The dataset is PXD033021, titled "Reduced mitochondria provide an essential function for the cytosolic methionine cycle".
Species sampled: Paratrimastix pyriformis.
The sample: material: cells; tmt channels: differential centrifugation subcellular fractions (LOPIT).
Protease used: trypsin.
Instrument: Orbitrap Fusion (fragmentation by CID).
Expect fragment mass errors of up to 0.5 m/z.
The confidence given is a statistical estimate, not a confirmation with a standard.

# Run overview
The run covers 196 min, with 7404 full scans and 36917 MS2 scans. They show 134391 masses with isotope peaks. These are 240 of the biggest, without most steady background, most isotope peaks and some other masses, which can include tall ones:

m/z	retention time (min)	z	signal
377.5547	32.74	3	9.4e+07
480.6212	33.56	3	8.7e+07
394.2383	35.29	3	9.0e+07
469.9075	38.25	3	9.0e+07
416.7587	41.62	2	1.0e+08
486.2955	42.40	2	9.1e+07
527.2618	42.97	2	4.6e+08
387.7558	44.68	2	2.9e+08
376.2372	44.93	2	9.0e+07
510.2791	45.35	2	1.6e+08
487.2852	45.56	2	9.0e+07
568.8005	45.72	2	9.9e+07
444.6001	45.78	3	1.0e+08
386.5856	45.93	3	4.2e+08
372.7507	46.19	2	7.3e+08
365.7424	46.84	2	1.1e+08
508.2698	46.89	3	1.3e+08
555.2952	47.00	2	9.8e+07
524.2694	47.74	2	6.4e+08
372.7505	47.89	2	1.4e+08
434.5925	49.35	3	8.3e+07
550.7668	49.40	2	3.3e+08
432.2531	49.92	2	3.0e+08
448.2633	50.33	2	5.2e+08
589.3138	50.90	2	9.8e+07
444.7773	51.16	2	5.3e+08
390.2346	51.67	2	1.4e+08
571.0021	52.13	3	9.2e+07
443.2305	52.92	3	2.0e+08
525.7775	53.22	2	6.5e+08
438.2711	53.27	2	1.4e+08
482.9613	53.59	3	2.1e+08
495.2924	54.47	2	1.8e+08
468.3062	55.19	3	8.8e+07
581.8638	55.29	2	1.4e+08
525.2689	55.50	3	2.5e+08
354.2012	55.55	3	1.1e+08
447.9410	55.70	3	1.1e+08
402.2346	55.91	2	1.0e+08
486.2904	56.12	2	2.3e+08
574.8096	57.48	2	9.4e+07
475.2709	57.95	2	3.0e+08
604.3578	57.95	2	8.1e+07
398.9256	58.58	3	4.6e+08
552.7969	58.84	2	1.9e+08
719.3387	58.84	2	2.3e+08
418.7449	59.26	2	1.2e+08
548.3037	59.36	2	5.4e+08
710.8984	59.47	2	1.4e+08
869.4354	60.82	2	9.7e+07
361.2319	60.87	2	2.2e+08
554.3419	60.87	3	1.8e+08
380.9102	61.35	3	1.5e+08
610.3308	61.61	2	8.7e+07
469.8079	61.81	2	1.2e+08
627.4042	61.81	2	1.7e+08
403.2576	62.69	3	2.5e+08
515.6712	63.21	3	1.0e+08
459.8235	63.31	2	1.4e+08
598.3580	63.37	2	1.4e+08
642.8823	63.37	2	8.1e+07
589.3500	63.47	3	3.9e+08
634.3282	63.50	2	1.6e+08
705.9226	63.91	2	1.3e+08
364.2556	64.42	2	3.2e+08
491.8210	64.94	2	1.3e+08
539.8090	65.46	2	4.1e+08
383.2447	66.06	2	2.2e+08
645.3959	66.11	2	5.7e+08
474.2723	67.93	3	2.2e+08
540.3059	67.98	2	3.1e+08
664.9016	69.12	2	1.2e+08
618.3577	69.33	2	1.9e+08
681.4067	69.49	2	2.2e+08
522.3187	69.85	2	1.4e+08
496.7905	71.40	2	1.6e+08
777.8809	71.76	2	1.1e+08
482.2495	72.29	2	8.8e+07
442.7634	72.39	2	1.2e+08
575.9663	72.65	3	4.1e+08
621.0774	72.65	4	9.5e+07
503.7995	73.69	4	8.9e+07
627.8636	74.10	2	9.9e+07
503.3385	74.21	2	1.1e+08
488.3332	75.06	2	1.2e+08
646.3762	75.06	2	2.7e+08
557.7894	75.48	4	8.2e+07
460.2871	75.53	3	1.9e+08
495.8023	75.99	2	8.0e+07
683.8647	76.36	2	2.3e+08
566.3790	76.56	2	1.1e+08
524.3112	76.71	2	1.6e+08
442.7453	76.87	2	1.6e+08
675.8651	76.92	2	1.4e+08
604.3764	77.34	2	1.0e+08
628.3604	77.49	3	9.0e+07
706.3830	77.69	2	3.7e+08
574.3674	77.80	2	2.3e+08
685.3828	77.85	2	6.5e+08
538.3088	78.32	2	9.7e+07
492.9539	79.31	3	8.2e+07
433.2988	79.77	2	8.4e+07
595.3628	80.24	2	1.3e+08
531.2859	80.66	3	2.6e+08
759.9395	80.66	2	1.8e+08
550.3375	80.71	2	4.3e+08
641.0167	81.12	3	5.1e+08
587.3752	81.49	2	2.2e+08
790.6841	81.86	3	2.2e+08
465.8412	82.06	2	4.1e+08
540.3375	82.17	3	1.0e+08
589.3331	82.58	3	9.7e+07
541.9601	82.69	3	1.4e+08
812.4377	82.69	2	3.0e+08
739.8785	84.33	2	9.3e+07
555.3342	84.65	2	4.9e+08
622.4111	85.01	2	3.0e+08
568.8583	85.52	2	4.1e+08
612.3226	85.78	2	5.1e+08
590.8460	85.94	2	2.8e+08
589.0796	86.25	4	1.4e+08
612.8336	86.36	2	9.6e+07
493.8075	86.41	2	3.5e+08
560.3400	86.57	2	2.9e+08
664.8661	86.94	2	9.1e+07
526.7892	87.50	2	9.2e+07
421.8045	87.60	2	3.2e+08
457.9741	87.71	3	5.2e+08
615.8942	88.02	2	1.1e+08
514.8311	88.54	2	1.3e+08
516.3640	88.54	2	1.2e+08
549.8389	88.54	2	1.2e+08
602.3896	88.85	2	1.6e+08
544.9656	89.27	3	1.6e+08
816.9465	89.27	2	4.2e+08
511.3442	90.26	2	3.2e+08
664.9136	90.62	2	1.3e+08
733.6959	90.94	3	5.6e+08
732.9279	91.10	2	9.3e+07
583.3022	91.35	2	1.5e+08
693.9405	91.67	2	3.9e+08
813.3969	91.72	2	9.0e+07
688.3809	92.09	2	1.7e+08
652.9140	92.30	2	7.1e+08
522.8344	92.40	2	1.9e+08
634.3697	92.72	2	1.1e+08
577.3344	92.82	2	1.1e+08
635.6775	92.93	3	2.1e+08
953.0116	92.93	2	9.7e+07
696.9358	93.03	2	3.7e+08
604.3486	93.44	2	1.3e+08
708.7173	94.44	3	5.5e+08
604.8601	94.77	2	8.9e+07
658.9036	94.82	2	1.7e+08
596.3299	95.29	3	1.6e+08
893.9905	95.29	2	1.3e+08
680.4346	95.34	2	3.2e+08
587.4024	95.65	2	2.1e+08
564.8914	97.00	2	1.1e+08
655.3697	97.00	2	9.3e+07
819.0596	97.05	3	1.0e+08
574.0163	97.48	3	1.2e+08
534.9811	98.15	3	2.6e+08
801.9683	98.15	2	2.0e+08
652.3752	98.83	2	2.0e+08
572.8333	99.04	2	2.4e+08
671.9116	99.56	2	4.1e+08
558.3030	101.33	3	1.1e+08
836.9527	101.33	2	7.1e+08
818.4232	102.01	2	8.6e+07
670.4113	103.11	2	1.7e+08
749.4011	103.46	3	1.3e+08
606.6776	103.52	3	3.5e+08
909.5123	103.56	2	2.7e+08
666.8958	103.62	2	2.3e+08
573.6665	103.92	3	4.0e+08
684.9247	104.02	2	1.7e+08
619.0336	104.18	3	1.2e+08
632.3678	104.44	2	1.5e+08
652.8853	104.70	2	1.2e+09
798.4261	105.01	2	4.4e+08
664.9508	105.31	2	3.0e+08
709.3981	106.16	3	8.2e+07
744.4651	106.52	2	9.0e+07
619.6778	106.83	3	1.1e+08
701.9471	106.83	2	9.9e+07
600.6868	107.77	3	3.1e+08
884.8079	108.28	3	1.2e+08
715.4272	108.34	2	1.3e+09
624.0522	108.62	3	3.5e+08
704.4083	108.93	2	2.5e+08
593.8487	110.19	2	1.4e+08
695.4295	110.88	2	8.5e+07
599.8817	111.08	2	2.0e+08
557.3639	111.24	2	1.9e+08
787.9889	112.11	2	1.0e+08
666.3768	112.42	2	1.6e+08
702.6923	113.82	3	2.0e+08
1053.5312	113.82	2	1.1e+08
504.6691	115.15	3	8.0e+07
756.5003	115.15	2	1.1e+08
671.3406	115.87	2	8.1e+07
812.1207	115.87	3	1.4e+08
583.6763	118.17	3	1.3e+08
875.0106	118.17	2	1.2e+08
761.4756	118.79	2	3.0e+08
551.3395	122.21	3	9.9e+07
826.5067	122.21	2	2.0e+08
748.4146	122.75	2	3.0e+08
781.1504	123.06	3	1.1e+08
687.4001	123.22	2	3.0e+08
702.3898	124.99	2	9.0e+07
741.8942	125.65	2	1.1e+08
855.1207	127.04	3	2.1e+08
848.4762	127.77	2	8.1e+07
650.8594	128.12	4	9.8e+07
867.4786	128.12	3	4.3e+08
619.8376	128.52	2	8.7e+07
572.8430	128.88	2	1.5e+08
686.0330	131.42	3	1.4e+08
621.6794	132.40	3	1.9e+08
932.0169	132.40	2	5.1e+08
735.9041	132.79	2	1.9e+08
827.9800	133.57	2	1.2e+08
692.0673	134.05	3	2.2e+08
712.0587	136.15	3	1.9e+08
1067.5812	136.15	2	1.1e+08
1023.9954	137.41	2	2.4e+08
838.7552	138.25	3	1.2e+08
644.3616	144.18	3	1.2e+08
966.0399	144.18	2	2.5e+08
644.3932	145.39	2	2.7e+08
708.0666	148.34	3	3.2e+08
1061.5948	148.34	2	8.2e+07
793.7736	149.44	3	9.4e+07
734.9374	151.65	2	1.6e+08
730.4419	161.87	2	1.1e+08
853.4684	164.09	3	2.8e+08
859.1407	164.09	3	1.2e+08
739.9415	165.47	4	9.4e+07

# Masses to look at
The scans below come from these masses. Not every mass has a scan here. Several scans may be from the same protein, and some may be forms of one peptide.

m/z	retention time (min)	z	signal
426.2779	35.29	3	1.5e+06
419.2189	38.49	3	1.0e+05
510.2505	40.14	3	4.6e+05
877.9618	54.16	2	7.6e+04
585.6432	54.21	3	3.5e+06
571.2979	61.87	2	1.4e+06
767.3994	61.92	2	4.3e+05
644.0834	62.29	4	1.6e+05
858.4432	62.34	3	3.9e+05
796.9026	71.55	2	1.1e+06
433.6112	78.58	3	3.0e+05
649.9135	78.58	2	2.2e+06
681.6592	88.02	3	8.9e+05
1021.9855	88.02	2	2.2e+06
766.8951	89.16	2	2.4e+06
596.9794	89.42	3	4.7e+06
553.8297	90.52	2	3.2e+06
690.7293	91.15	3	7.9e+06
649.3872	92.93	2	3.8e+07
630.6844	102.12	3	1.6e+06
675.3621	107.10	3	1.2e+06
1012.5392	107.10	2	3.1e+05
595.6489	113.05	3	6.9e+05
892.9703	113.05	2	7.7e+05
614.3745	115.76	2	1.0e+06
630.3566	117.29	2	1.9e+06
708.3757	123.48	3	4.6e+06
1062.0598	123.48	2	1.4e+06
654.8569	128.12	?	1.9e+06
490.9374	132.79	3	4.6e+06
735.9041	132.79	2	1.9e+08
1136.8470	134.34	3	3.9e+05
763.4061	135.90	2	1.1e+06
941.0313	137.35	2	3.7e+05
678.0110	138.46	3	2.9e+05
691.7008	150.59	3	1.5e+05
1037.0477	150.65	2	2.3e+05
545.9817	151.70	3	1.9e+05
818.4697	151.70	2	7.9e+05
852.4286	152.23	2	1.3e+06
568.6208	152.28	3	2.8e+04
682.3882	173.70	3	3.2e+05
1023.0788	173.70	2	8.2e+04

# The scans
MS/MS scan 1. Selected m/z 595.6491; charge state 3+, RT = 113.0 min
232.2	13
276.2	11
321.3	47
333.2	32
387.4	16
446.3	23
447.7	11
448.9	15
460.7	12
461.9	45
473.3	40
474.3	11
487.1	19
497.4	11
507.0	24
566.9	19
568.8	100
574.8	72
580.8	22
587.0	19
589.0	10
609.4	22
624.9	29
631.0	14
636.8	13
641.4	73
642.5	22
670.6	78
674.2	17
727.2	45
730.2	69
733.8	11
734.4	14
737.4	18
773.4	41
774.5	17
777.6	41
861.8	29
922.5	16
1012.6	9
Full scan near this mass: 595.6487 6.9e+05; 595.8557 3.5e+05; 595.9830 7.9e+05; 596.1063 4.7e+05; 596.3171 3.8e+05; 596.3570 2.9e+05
Ions assigned: b10^2+ (670.6), b11^2+ (727.2), b6 (773.4), b12^2+ (777.6), y3 (333.2), y8^2+ (507.0), y4 (446.3), y5 (609.4), y6 (737.4), b5 (674.2), b6 M+1 (774.5), b6^2+ (387.4), y2 (232.2), b7^2+ (460.7), b9^2+ (589.0), y8 (1012.6)
Candidate sequences: {"[+229.1629]-GAC[+57.0215]VGVFQQYITGR": 0.99}

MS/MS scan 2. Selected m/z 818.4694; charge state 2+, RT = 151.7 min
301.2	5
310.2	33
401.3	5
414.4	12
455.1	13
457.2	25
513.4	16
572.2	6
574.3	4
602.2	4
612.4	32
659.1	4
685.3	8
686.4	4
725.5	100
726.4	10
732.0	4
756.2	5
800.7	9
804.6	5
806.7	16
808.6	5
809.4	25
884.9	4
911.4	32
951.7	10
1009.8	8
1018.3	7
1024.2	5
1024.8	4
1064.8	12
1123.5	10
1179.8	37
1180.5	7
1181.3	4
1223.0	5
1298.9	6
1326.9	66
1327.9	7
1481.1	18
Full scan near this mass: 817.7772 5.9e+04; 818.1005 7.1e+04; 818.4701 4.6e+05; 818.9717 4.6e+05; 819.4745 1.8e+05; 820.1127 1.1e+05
Ions assigned: b5 (725.5), b10 (1326.9), b9 (1179.8), y3 (310.2), y8 (911.4), b4 (612.4), y4 (457.2), precursor-H2O^2+ (809.4), b12 (1481.1), b3 (513.4), b2 (414.4), b8 (1064.8), b7 (951.7), y10 (1123.5), b5 M+1 (726.4), y6 (685.3), b10 M+1 (1327.9), y5 (572.2), a10 (1298.9), b6-H2O (804.6), b1 (301.2), y6 M+1 (686.4)
Candidate sequences: {"[+229.1629]-AIVVIPELDFPGH": 0.99}

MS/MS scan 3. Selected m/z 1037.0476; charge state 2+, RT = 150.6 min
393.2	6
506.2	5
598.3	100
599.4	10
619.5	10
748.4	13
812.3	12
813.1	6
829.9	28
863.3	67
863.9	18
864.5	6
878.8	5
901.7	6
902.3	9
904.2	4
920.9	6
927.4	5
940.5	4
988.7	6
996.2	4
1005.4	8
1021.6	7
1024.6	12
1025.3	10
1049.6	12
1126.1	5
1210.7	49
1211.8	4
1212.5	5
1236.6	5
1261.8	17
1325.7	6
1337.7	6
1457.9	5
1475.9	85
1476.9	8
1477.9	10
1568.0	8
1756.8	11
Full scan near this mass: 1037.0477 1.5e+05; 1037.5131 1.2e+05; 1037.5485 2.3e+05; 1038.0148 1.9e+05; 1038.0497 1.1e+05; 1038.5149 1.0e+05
Ions assigned: y5 (598.3), b10 (1475.9), b5 (863.3), y10 (1210.7), b8 (1261.8), b4 (748.4), y7 (812.3), b6 (1049.6), y9 (1024.6), y5 M+1 (599.4), b3 (619.5), y13 (1568.0), b10 M+1 (1476.9), a6 (1021.6), b1 (393.2), y7 M+1 (813.1), y11 (1325.7), y8 (927.4), b2 (506.2), b10-H2O (1457.9), y10 M+1 (1211.8)
Candidate sequences: {"[+229.1629]-YILEN[+0.9840]WPDVDPNVLR": 0.99}

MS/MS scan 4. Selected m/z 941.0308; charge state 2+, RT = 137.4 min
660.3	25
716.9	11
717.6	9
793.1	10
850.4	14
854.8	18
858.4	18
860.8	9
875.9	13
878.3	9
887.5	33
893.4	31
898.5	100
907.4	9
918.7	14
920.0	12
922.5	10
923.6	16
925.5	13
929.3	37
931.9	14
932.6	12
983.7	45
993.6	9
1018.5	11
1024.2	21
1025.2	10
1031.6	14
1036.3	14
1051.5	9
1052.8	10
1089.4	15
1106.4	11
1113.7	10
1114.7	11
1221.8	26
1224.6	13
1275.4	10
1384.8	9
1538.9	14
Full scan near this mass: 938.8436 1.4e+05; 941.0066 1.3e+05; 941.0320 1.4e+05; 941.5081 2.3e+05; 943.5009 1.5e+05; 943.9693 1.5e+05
Ions assigned: none
Candidate sequences: none found

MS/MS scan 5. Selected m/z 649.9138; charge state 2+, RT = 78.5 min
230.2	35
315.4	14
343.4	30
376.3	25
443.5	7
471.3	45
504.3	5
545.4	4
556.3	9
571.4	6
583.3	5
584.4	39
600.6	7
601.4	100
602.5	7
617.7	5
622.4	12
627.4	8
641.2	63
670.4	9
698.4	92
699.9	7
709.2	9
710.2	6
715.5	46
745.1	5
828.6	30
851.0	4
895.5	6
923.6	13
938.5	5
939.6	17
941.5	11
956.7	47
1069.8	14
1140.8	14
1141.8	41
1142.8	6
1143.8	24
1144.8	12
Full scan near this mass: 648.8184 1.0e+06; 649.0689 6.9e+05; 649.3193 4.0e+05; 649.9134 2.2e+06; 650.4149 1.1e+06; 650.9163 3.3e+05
Ions assigned: y3 (601.4), b4 (698.4), precursor-H2O^2+ (641.2), y6 (956.7), y4 (715.5), b2 (471.3), b3 (584.4), b1 (343.4), y5 (828.6), y1 (376.3), y6-NH3 (939.6), a1 (315.4), b6 (923.6), a3 (556.3), a4 (670.4), y3 M+1 (602.5), a2 (443.5), a6 (895.5), y3-H2O (583.3), y2 (504.3), y6-H2O (938.5)
Candidate sequences: {"[+229.1629]-IQLNPQK[+229.1629]": 0.99}

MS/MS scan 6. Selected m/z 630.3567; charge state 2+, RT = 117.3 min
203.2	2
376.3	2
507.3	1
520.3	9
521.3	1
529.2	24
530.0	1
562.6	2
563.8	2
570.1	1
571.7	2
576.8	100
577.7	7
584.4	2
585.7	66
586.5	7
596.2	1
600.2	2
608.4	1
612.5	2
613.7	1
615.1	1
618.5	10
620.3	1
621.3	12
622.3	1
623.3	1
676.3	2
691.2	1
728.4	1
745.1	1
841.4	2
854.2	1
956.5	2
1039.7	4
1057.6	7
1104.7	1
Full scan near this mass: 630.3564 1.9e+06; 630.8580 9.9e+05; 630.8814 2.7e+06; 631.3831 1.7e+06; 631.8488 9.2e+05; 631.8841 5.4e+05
Ions assigned: precursor-H2O^2+ (621.3), b7 (1057.6), b7-H2O (1039.7), y2 (203.2), b6 (956.5), b4 (728.4)
Candidate sequences: {"[+229.1629]-IQEQLDTLA": 0.90}

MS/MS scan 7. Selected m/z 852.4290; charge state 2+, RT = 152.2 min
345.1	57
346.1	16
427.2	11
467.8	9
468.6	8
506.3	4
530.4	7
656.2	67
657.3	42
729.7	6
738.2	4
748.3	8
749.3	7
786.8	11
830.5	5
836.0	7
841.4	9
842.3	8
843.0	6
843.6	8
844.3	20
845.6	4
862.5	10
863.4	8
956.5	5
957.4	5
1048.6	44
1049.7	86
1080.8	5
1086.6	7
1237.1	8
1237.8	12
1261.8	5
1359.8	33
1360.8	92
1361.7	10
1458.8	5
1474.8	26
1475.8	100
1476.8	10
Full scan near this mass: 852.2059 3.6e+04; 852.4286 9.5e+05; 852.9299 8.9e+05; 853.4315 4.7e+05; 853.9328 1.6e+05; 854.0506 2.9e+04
Relative to scan 3, the neutral mass is about 369.24 Da lighter. Shared peaks include that scan's b2 and b4. Moved by the same mass: scan 3's y11 to 956.5 (y8 here).
Ions assigned: y6 (656.2), y3 (345.1), b6 (1048.6), b9 (1359.8), b10 (1474.8), y4-NH3 (427.2), b5 (862.5), b4 (748.3), precursor-H2O^2+ (843.6), y8 (956.5), b5-NH3 (845.6), b2 (506.3)
Candidate sequences: {"[+229.1629]-YILENWPDVDPN": 0.99}

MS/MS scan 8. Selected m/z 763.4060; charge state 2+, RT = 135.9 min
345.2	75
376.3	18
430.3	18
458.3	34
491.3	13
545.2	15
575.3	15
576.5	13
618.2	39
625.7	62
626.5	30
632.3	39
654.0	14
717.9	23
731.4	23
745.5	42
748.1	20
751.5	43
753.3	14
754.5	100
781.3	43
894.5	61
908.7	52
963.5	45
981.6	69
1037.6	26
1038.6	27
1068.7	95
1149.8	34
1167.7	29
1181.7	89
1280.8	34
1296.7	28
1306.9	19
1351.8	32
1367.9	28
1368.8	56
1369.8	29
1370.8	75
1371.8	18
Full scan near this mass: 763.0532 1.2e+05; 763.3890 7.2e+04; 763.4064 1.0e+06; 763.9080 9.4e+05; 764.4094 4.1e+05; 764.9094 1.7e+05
Ions assigned: precursor-H2O^2+ (754.5), y8 (1068.7), y9 (1181.7), b1 (345.2), b6 (981.6), b5 (894.5), y7 (908.7), b6-H2O (963.5), b4 (781.3), y6 (745.5), b3 (618.2), y5 (632.3), b2 (458.3), b8 (1280.8), b9 (1351.8), b7 (1167.7), a2 (430.3), y4 (545.2), a4 (753.3)
Candidate sequences: {"[+229.1629]-DIC[+57.0215]YLSWLAR": 0.99}

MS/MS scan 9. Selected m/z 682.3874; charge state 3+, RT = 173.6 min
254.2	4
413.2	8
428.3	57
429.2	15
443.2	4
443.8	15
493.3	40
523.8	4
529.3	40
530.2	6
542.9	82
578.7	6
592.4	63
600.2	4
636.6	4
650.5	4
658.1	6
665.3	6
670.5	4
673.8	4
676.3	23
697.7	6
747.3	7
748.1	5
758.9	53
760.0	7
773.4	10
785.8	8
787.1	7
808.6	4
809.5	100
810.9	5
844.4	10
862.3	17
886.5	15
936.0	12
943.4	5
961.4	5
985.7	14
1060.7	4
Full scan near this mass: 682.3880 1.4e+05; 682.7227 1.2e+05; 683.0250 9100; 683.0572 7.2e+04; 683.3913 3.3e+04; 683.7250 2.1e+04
Ions assigned: b13^2+ (809.5), b8^2+ (542.9), b9^2+ (592.4), y4 (428.3), b12^2+ (758.9), b7^2+ (493.3), y5 (529.3), y6 (676.3), y8 (862.3), b6 or b15^2+ (886.5), y4 M+1 (429.2), b6^2+ (443.8), b7 (985.7), b16^2+ (936.0), y16^2+ or y8-H2O (844.4), b5 (773.4), y7 (747.3), y5 M+1 (530.2), y9 (961.4), y10 (1060.7)
Candidate sequences: {"[+229.1629]-ESDLVIVVVDAFTPGVR": 0.99}

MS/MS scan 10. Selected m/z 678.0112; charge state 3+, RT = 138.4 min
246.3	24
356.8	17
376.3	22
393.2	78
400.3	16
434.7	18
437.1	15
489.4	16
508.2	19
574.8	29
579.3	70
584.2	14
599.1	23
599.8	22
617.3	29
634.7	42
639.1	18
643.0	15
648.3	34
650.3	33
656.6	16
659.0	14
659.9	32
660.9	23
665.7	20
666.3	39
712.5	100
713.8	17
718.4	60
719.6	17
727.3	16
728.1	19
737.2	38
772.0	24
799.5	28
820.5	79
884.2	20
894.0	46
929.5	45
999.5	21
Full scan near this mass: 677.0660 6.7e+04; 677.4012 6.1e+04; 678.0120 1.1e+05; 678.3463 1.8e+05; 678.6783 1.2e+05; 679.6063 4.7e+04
Ions assigned: b5 (712.5), b13^2+ (820.5), y3 (393.2), y4 (579.3), b12-H2O^2+ (718.4), b14^2+ (894.0), b15^2+ (929.5), y6 (737.2), b10^2+ (648.3), y5 (650.3), y10^2+ (617.3), b9^2+ (574.8), b6 (799.5), y2 (246.3), y3-NH3 (376.3), y8 (999.5), y7 (884.2), b8-H2O^2+ (508.2), b2 (400.3), b12^2+ (727.3)
Candidate sequences: {"[+229.1629]-AVQAISSM[+15.9949]DFSAWFAR": 0.99}

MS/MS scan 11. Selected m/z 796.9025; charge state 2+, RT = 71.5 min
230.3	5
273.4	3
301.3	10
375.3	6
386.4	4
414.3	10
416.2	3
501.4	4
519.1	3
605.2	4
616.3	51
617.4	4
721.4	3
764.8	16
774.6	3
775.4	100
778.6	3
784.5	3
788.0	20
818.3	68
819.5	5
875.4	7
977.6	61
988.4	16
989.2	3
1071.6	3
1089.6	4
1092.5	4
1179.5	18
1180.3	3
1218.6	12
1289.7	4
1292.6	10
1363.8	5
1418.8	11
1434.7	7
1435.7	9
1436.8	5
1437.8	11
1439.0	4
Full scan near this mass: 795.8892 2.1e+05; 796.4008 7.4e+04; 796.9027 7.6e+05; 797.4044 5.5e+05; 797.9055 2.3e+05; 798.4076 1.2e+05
Ions assigned: y7 (775.4), b6 (818.3), y9 (977.6), b4 (616.3), precursor-H2O^2+ (788.0), y11 (1179.5), b8 (988.4), b10 (1218.6), b12 (1418.8), y12 (1292.6), b1 (301.3), b2 (414.3), b7 (875.4), y3 (375.3), b6 M+1 (819.5), a2 (386.4), y10 (1092.5), b9 (1089.6), b11 (1289.7), b4 M+1 (617.4), y5 (605.2), b3 (501.4), a1 (273.4), y11 M+1 (1180.3), b9-H2O (1071.6)
Candidate sequences: {"[+229.1629]-ALSDSDGITEAER": 0.99}

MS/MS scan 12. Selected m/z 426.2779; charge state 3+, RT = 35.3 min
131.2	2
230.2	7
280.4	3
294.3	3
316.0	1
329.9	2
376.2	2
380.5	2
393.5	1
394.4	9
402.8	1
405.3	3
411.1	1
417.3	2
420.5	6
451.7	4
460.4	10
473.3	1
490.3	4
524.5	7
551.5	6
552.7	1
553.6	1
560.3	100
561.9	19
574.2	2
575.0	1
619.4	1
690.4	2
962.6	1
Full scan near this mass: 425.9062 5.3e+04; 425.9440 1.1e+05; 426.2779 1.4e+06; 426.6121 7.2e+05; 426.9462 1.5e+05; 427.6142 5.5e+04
Ions assigned: none
Candidate sequences: unidentified

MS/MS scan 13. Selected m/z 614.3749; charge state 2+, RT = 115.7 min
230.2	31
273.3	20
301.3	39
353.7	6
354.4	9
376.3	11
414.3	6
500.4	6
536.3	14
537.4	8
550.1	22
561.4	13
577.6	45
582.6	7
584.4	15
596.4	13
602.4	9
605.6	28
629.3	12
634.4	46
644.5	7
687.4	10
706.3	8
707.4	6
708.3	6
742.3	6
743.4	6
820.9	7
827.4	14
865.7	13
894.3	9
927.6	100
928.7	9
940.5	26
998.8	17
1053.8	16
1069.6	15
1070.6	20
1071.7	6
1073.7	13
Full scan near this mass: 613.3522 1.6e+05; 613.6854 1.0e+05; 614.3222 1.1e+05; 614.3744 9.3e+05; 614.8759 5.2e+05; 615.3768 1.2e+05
Ions assigned: y8 (927.6), b1 (301.3), precursor-H2O^2+ (605.6), b7 (940.5), a1 (273.3), b8 (1053.8), b4 (584.4), b6 (827.4), y8 M+1 (928.7), y5 (644.5), y6 (743.4)
Candidate sequences: {"[+229.1629]-APSVWGLIR": 0.99}

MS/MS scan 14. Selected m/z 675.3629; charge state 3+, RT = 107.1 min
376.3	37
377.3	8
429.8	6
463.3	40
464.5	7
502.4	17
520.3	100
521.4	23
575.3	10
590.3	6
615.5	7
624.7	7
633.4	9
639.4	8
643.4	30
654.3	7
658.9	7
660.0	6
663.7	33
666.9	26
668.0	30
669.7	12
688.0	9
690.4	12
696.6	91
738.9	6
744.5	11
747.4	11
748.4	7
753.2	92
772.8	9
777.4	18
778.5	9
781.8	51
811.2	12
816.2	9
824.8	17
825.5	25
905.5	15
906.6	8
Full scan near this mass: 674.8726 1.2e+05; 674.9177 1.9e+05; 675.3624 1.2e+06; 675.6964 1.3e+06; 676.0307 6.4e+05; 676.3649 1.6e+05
Ions assigned: y3 (520.3), b13^2+ (753.2), b12^2+ (696.6), b14^2+ (781.8), y2 (463.3), y1 (376.3), b11^2+ (668.0), y3 M+1 (521.4), b5 (777.4), b15^2+ (824.8), b7 (905.5), precursor-H2O^3+ (669.7), y5 (690.4), y6 (747.4), b9^2+ (575.3), y4 (633.4), b5 M+1 (778.5), y1 M+1 (377.3), b10^2+ (639.4), b7 M+1 (906.6), y2 M+1 (464.5), b11-H2O^2+ (658.9)
Candidate sequences: {"[+229.1629]-LFDTAGADEQGGLGSK[+229.1629]": 0.99}

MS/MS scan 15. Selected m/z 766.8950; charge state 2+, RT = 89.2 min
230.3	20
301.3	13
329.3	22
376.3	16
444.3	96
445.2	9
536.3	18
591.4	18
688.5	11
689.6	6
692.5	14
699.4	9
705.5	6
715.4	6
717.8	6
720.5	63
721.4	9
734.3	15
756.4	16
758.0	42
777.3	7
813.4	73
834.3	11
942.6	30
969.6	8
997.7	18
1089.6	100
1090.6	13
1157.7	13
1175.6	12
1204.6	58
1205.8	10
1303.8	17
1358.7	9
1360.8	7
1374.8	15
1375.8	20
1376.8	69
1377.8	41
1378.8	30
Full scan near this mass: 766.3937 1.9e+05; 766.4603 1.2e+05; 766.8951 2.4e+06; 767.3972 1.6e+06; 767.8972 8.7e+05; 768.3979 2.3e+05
Ions assigned: y7 (1089.6), b2 (444.3), y5 (813.4), b4 (720.5), y8 (1204.6), precursor-H2O^2+ (758.0), y6 (942.6), b1 (329.3), y2 or y7-H2O^2+ (536.3), b3 (591.4), b7 (997.7), y4 (756.4), y1 (376.3), y7 M+1 (1090.6), a1 (301.3), b8 (1157.7), y8 M+1 (1205.8), y3 (699.4), b4 M+1 (721.4), b2 M+1 (445.2), a7 (969.6), b5 (777.3)
Candidate sequences: {"[+229.1629]-VDFEGGYC[+57.0215]K[+229.1629]": 0.99}

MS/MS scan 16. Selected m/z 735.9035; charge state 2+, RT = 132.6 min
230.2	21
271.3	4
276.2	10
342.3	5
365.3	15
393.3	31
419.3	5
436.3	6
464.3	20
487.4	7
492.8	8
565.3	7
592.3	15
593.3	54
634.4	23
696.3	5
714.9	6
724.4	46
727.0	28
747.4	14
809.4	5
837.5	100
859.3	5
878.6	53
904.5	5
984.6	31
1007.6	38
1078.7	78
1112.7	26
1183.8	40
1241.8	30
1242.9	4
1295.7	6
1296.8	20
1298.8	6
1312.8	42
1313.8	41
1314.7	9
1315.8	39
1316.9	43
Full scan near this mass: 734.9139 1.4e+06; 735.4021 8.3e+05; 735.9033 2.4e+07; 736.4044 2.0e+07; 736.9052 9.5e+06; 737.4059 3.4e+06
Ions assigned: b5 (837.5), y9 (1078.7), b3 (593.3), y7 (878.6), b4 (724.4), b8 (1183.8), y8 (1007.6), b6 (984.6), b1 (393.3), precursor-H2O^2+ (727.0), b7 (1112.7), y5 (634.4), b9 (1296.8), b2 (464.3), a1 (365.3), y6 (747.4), a3 (565.3), y4 (487.4), a2 (436.3), a5 (809.4), y3-NH3 (342.3), a4 (696.3), y2-NH3 (271.3)
Candidate sequences: {"[+229.1629]-YAEMIFQAIR": 0.99}

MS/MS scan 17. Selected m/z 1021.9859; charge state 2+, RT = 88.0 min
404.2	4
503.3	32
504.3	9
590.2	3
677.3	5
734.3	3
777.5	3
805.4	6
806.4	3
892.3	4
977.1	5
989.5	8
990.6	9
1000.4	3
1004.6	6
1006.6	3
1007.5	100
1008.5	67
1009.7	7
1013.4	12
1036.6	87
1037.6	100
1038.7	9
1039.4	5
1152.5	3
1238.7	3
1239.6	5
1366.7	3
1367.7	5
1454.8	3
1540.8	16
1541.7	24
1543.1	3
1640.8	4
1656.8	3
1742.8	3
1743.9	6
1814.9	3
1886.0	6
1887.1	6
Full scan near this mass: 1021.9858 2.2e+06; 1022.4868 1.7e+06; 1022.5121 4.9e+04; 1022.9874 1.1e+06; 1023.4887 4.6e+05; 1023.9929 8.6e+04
Ions assigned: b9 (1007.5), y9 (1036.6), b9 M+1 (1008.5), y5 or b3 (503.3), y15 or b13 (1540.8), b9-H2O (989.5), b7 (805.4), a11 (1239.6), b5 (677.3), b8 (892.3), y4 (404.2), b4 (590.2), b7 M+1 (806.4), a7 (777.5), y13 (1366.7), b6 (734.3), y17 (1742.8), y11 (1238.7)
Candidate sequences: {"[+229.1629]-ASDSSGASDPYC[+57.0215]IVTAGR": 0.99}

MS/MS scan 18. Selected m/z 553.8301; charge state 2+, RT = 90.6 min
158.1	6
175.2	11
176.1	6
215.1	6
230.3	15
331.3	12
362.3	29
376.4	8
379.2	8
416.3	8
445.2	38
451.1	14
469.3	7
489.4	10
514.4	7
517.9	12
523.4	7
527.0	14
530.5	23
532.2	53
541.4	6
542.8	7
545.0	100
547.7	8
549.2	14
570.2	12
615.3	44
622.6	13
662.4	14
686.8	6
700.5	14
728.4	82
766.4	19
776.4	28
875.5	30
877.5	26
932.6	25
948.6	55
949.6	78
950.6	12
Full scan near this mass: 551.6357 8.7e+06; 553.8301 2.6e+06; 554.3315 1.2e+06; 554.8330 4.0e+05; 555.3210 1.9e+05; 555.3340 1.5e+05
Ions assigned: precursor-H2O^2+ (545.0), b5 (728.4), b4 (615.3), b2 (445.2), b6 (875.5), y3-NH3 (362.3), y7 (776.4), b7 (932.6), a3 (530.5), y5 (549.2), y6 (662.4), a5 (700.5), b1 (331.3), y1 (175.2), y3 (379.2), y2-NH3 (215.1), b3-NH3 (541.4), y1-NH3 (158.1)
Candidate sequences: {"[+229.1629]-TNIGIFGR": 0.99}

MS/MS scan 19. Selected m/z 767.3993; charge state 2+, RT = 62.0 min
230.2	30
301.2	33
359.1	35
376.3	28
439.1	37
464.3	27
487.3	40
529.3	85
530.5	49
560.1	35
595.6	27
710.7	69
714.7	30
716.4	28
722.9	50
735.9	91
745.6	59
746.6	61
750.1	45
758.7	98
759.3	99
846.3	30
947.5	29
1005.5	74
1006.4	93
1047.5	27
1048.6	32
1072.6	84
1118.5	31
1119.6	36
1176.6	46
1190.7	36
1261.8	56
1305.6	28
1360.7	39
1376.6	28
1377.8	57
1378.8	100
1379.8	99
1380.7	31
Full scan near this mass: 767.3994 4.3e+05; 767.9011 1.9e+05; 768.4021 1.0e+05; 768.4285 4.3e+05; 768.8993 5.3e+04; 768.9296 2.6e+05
Ions assigned: precursor-H2O^2+ (758.7), y5 (529.3), b6 (1005.5), b2 (487.3), b1 (359.1), b7 (1118.5), b4 (716.4), y9 (1047.5)
Candidate sequences: {"[+229.1629]-EQTQC[+57.0215]ELAAVR": 0.99}

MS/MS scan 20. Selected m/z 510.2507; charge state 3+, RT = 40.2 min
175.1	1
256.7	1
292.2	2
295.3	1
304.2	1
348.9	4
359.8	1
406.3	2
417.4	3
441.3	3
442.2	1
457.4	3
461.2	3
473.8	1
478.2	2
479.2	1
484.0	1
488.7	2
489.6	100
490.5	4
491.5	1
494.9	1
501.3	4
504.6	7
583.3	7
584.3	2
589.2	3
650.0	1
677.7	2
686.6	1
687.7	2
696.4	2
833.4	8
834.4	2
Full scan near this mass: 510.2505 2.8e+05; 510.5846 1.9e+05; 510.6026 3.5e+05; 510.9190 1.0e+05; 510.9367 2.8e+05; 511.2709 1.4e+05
Ions assigned: b5 (833.4), y5 (583.3), precursor-H2O^3+ (504.6), y6^2+ (348.9), y3 (441.3), b5^2+ (417.4), b2 (461.2), b3 (589.2), y5^2+ (292.2), b10^2+ (677.7), b5 M+1 (834.4), y6 (696.4), y5 M+1 (584.3), y3 M+1 (442.2)
Candidate sequences: {"[+229.1629]-C[+57.0215]AQEDLAAHER": 0.99}

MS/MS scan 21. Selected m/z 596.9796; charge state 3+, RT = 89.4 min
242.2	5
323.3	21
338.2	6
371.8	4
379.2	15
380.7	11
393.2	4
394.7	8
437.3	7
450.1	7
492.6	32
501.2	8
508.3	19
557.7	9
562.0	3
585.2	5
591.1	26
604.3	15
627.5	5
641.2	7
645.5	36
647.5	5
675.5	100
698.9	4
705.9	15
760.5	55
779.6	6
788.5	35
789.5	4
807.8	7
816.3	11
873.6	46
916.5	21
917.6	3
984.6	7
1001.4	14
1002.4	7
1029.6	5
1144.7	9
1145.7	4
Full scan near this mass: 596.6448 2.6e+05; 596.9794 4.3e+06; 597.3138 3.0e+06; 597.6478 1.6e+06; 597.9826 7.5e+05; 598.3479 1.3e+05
Ions assigned: b5 (675.5), y6 (760.5), y7 (873.6), y5 (645.5), b6 (788.5), precursor-H2O^3+ (591.1), y5^2+ (323.3), b7 (916.5), y4 (508.3), y3 (379.2), b4 (604.3), b11^2+ (705.9), y8 (1001.4), y6^2+ (380.7), b9 (1144.7), y9^2+ (557.7), b6^2+ (394.7), y8^2+ (501.2), y8 M+1 (1002.4), y7^2+ (437.3), b13^2+ (807.8), y8-NH3 (984.6), b12^2+ (779.6), a5 (647.5), b8 (1029.6), b6 M+1 (789.5), y13^2+ (698.9), b9 M+1 (1145.7), b1 (393.2), b7 M+1 (917.6)
Candidate sequences: {"[+229.1629]-YGPGAIQIDHEFGR": 0.99}

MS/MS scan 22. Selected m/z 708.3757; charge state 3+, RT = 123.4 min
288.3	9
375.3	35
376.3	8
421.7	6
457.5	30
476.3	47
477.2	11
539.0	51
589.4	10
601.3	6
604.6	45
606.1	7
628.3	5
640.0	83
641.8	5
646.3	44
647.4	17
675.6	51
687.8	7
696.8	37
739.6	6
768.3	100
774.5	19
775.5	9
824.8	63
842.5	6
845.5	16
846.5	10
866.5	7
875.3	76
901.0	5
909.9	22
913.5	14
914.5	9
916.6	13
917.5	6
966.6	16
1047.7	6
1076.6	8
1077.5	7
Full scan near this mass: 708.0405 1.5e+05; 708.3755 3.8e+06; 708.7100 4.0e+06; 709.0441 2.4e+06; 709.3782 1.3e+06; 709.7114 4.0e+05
Ions assigned: b13^2+ (768.3), b10^2+ (640.0), b15^2+ (875.3), b14^2+ (824.8), b8^2+ (539.0), b11^2+ (675.6), y4 (476.3), b9^2+ (604.6), y6 (646.3), y3 (375.3), b7^2+ (457.5), y7 (774.5), y6 M+1 (647.4), y8 (845.5), b7 (913.5), y9 (916.6), y4 M+1 (477.2), y5 (589.4), y8 M+1 (846.5), y2 (288.3), b7 M+1 (914.5), y7 M+1 (775.5), b8 (1076.6), y3 M+1 (376.3), y11^2+ (606.1), b8 M+1 (1077.5), b4 (601.3), b6 (842.5), b6^2+ (421.7), b12^2+ (739.6), y9 M+1 (917.5), y10 (1047.7), y6-H2O (628.3)
Candidate sequences: {"[+229.1629]-QAGDIQAYMAAQGLTSLR": 0.99}

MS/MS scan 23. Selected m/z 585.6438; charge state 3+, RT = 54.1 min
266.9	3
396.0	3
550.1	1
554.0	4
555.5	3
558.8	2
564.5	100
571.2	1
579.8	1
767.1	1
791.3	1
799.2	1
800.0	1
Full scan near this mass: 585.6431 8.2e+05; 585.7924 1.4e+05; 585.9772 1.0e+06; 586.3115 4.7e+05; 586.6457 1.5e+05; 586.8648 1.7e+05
Ions assigned: y4^2+ (396.0), y2^2+ (266.9)
Candidate sequences: {"[+229.1629]-GM[+15.9949]GFTPEEEK[+229.1629]R": 0.90}

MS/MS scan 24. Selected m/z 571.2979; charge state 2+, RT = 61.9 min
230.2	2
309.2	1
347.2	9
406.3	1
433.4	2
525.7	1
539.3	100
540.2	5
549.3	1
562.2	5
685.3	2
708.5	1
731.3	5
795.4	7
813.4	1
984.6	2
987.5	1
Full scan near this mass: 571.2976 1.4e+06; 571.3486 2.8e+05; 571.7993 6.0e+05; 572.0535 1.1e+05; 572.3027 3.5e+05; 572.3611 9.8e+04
Ions assigned: y3 (347.2), b5 (795.4), precursor-H2O^2+ (562.2), a2 (406.3)
Candidate sequences: {"[+229.1629]-GFM[+15.9949]VDTAR": 0.90}

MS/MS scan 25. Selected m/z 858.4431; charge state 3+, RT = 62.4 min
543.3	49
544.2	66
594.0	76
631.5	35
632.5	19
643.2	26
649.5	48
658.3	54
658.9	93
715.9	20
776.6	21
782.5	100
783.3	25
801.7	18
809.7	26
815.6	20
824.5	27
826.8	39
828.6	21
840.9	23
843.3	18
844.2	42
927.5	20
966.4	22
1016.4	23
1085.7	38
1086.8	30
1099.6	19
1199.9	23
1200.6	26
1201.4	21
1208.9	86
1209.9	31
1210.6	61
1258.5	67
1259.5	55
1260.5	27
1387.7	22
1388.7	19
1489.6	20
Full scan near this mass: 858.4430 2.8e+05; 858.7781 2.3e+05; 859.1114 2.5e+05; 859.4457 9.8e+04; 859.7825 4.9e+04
Ions assigned: y17^3+ (782.5), y7^2+ (594.0), b11 (1258.5), y3 (544.2), b11 M+1 (1259.5), y6^2+ (543.3), y6 (1085.7), y4 (631.5), y6 M+1 (1086.8), b5 (643.2), b12 (1387.7), y14^2+ (966.4), b8 (927.5), y9^2+ (715.9), b18^2+ (1099.6), b12 M+1 (1388.7), y4 M+1 (632.5)
Candidate sequences: {"[+42.0106]-ADREENVASEDETPK[+229.1629]SPAK[+229.1629]": 0.99}

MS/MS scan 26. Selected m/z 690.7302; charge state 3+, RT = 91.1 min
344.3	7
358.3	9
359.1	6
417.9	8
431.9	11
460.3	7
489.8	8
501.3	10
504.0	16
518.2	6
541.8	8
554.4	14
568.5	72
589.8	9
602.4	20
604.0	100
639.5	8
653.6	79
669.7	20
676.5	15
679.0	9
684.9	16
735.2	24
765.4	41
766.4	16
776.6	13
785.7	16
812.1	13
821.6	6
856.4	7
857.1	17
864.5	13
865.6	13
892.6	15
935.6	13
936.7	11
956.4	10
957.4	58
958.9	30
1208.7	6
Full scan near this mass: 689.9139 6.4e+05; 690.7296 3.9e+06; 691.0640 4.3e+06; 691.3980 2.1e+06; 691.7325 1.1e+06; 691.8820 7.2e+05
Ions assigned: b8^2+ (604.0), b9^2+ (653.6), b7^2+ (568.5), y7 (765.4), b10^2+ (735.2), y6 (602.4), b6^2+ (504.0), precursor-H2O^3+ (684.9), b11^2+ (785.7), y7 M+1 (766.4), b11-H2O^2+ (776.6), y9 (935.6), y8 (864.5), b12-H2O^2+ (812.1), b4^2+ (431.9), y5 (501.3), b3^2+ (358.3), b13^2+ (856.4), b5^2+ (460.3), y12 (1208.7)
Candidate sequences: {"[+229.1629]-K[+229.1629]GAFGSEAVYTAAAIR": 0.99}

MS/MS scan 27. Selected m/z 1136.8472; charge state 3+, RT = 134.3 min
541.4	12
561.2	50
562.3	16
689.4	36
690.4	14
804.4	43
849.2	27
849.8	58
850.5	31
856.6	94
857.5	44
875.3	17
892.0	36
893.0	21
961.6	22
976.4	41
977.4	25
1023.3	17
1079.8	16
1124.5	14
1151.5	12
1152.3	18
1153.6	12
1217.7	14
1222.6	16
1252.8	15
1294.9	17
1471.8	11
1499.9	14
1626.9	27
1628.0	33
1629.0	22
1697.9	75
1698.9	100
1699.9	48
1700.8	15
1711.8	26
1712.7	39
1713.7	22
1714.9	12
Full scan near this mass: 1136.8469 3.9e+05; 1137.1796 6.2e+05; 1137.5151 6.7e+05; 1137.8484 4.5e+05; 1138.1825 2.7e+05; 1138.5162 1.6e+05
Ions assigned: y14^2+ (856.6), b13 (1697.9), b13^2+ (849.8), y4 (561.2), y6 (804.4), y8 (976.4), y5 (689.4), y15^2+ (892.0), b12 M+1 (1628.0), b12 (1626.9), y14 (1711.8), y8 M+1 (977.4), b7 (961.6), y10 (1222.6), y4 M+1 (562.3), b9 (1252.8), y5 M+1 (690.4), b3 (541.4)
Candidate sequences: {"[+229.1629]-VVLSEGFYQDMQAPMC[+57.0215]TM[+15.9949]VTADQPEC[+57.0215]R": 0.65, "[+229.1629]-VVLSEGFYQDMQAPM[+15.9949]C[+57.0215]TMVTADQPEC[+57.0215]R": 0.20}

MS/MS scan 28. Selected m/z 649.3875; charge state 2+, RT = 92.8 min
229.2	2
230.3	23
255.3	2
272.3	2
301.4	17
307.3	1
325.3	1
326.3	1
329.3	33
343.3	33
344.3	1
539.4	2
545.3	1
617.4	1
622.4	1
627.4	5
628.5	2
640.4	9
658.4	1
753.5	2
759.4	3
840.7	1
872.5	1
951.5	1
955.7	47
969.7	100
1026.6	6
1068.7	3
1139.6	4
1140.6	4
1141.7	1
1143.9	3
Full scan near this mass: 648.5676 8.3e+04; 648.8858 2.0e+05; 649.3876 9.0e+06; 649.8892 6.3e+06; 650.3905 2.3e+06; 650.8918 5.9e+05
Ions assigned: y9 (969.7), b7 (955.7), b1 (329.3), y3 (343.3), a1 (301.4), b8 (1026.6), y7 (759.4), y2-NH3 (255.3), b5 (753.5), b3 (539.4), y2 (272.3)
Candidate sequences: {"[+229.1629]-VPLTISDAPR": 0.99}

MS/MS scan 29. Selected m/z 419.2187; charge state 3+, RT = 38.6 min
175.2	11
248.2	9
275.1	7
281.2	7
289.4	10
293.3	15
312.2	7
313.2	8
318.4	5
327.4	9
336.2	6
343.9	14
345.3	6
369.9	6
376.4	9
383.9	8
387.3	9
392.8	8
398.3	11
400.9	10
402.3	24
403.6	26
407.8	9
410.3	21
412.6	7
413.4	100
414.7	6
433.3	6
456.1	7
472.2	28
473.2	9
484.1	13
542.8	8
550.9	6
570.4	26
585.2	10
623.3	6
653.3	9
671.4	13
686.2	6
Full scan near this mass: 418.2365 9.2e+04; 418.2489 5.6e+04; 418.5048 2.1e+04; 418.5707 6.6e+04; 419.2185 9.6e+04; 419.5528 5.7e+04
Ions assigned: precursor-H2O^3+ (413.4), y3 (472.2), b4 (570.4), b2 (402.3), y4^2+ (293.3), y5^2+ (343.9), b5 (671.4), y1 (175.2), y4 (585.2), y3 M+1 (473.2), b5-H2O^2+ (327.4), b6-H2O^2+ (383.9), b6^2+ (392.8), y2 (312.2), b1 (345.3), b5^2+ (336.2)
Candidate sequences: {"[+229.1629]-DGPATLC[+57.0215]HR": 0.99}

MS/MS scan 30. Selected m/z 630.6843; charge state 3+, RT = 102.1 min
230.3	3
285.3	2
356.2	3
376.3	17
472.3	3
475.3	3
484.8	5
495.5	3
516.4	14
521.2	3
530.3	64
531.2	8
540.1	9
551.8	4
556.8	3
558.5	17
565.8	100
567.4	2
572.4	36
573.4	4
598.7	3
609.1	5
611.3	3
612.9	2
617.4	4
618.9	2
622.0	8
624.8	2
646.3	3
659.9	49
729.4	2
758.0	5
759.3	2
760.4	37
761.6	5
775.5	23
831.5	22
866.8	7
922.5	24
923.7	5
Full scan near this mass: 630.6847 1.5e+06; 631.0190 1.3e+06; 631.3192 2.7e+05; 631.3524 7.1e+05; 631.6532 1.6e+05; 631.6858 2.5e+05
Ions assigned: b8^2+ (565.8), b7^2+ (530.3), b10^2+ (659.9), y5 (760.4), y3 (572.4), b6 (922.5), b5 (775.5), y6 (831.5), y8^2+ (558.5), y1 (376.3), y5 M+1 (761.6), b12^2+ (758.0), y7^2+ (484.8), y3 M+1 (573.4), b8-H2O^2+ (556.8), b4 (646.3), y2 (475.3)
Candidate sequences: {"[+229.1629]-TALMEFHAMGPVK[+229.1629]": 0.99}

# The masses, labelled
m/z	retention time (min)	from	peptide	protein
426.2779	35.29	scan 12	unlabelled	-
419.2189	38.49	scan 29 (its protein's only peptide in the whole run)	[+229.1629]-DGPATLC[+57.0215]HR	Uncharacterized protein (A0ABQ8URF3) (rests on one peptide)
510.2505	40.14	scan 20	[+229.1629]-C[+57.0215]AQEDLAAHER	E3 ubiquitin-protein ligase HECTD1 (A0ABQ8UJP5)
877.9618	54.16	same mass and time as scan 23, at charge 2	[+229.1629]-GM[+15.9949]GFTPEEEK[+229.1629]R	beta-N-acetylhexosaminidase (A0ABQ8UT37)
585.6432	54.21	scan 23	[+229.1629]-GM[+15.9949]GFTPEEEK[+229.1629]R	beta-N-acetylhexosaminidase (A0ABQ8UT37)
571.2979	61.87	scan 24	[+229.1629]-GFM[+15.9949]VDTAR	beta-N-acetylhexosaminidase (A0ABQ8UT37)
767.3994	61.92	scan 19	[+229.1629]-EQTQC[+57.0215]ELAAVR	E3 ubiquitin-protein ligase HECTD1 (A0ABQ8UJP5)
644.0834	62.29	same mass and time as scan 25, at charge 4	[+42.0106]-ADREENVASEDETPK[+229.1629]SPAK[+229.1629]	Histone H1/5 (A0ABQ8UA44)
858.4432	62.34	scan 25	[+42.0106]-ADREENVASEDETPK[+229.1629]SPAK[+229.1629]	Histone H1/5 (A0ABQ8UA44)
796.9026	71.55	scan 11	[+229.1629]-ALSDSDGITEAER	Intraflagellar transport protein 56 (A0ABQ8URU3)
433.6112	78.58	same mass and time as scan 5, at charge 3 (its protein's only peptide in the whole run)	[+229.1629]-IQLNPQK[+229.1629]	Clusterin-associated protein 1 (A0ABQ8UN78) (rests on one peptide)
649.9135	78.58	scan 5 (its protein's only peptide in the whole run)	[+229.1629]-IQLNPQK[+229.1629]	Clusterin-associated protein 1 (A0ABQ8UN78) (rests on one peptide)
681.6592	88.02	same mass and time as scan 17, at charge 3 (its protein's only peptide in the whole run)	[+229.1629]-ASDSSGASDPYC[+57.0215]IVTAGR	C2 domain-containing protein (A0ABQ8UBG2) (rests on one peptide)
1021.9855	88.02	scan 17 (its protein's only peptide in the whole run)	[+229.1629]-ASDSSGASDPYC[+57.0215]IVTAGR	C2 domain-containing protein (A0ABQ8UBG2) (rests on one peptide)
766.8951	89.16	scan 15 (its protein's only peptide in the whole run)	[+229.1629]-VDFEGGYC[+57.0215]K[+229.1629]	Activator of Hsp90 ATPase AHSA1-like N-terminal domain-containing protein (A0ABQ8UR14) (rests on one peptide)
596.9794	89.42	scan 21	[+229.1629]-YGPGAIQIDHEFGR	Hydrogenase maturase HydF (M4QSK6)
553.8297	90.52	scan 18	[+229.1629]-TNIGIFGR	Hydrogenase maturase HydF (M4QSK6)
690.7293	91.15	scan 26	[+229.1629]-K[+229.1629]GAFGSEAVYTAAAIR	beta-N-acetylhexosaminidase (A0ABQ8UT37)
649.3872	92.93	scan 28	[+229.1629]-VPLTISDAPR	beta-N-acetylhexosaminidase (A0ABQ8UT37)
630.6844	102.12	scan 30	[+229.1629]-TALMEFHAMGPVK[+229.1629]	Hydrogenase maturase HydF (M4QSK6)
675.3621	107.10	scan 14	[+229.1629]-LFDTAGADEQGGLGSK[+229.1629]	Hydrogenase maturase HydF (M4QSK6)
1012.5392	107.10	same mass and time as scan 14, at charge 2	[+229.1629]-LFDTAGADEQGGLGSK[+229.1629]	Hydrogenase maturase HydF (M4QSK6)
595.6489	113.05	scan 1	[+229.1629]-GAC[+57.0215]VGVFQQYITGR	Intraflagellar transport protein 56 (A0ABQ8URU3)
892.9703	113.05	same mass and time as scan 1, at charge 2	[+229.1629]-GAC[+57.0215]VGVFQQYITGR	Intraflagellar transport protein 56 (A0ABQ8URU3)
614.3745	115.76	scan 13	[+229.1629]-APSVWGLIR	beta-N-acetylhexosaminidase (A0ABQ8UT37)
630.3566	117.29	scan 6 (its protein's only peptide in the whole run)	[+229.1629]-IQEQLDTLA	HCaRG protein (A0ABQ8U8F7) (rests on one peptide)
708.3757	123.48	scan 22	[+229.1629]-QAGDIQAYMAAQGLTSLR	beta-N-acetylhexosaminidase (A0ABQ8UT37)
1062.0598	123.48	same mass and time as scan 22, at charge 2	[+229.1629]-QAGDIQAYMAAQGLTSLR	beta-N-acetylhexosaminidase (A0ABQ8UT37)
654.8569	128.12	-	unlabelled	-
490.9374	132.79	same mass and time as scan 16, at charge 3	[+229.1629]-YAEMIFQAIR	Histone H1/5 (A0ABQ8UA44)
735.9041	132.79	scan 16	[+229.1629]-YAEMIFQAIR	Histone H1/5 (A0ABQ8UA44)
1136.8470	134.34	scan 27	[+229.1629]-VVLSEGFYQDMQAPMC[+57.0215]TM[+15.9949]VTADQPEC[+57.0215]R (site uncertain)	beta-N-acetylhexosaminidase (A0ABQ8UT37)
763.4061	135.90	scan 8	[+229.1629]-DIC[+57.0215]YLSWLAR	Intraflagellar transport protein 56 (A0ABQ8URU3)
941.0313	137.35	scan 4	unlabelled	-
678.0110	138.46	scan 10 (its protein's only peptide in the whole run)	[+229.1629]-AVQAISSM[+15.9949]DFSAWFAR	Elongation of fatty acids protein (A0ABQ8UQA1) (rests on one peptide)
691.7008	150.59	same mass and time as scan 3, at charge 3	[+229.1629]-YILEN[+0.9840]WPDVDPNVLR	Histone H1/5 (A0ABQ8UA44)
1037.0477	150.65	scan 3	[+229.1629]-YILEN[+0.9840]WPDVDPNVLR	Histone H1/5 (A0ABQ8UA44)
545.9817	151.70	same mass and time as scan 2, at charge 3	[+229.1629]-AIVVIPELDFPGH	beta-N-acetylhexosaminidase (A0ABQ8UT37)
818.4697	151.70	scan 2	[+229.1629]-AIVVIPELDFPGH	beta-N-acetylhexosaminidase (A0ABQ8UT37)
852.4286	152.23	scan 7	[+229.1629]-YILENWPDVDPN	Histone H1/5 (A0ABQ8UA44)
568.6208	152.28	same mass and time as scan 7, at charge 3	[+229.1629]-YILENWPDVDPN	Histone H1/5 (A0ABQ8UA44)
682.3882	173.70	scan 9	[+229.1629]-ESDLVIVVVDAFTPGVR	Hydrogenase maturase HydF (M4QSK6)
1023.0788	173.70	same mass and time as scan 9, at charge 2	[+229.1629]-ESDLVIVVVDAFTPGVR	Hydrogenase maturase HydF (M4QSK6)

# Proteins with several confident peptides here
- Scans 1, 8 and 11: 3 peptides of Intraflagellar transport protein 56 (PAPYR_3056, A0ABQ8URU3). These scans cover residues 253-265, 435-444 and 511-524 of its 581 residues.
- Scans 2, 13, 22, 23, 24, 26, 27 and 28: 8 peptides of beta-N-acetylhexosaminidase (PAPYR_883, A0ABQ8UT37). These scans cover residues 438-446, 467-476, 481-488, 534-549, 559-571, 692-709, 787-813 and 836-846 of its 1038 residues.
- Scans 3, 7, 16 and 25: 4 peptides of Histone H1/5 (PAPYR_8707, A0ABQ8UA44). These scans cover residues 2-20, 55-64 and 80-94 of its 260 residues.
- Scans 9, 14, 18, 21 and 30: 5 peptides of Hydrogenase maturase HydF (M4QSK6). These scans cover residues 70-77, 109-137, 148-164 and 465-478 of its 548 residues.
- Scans 19 and 20: 2 peptides of E3 ubiquitin-protein ligase HECTD1 (PAPYR_4495, A0ABQ8UJP5). These scans cover residues 789-799 and 895-905 of its 1186 residues.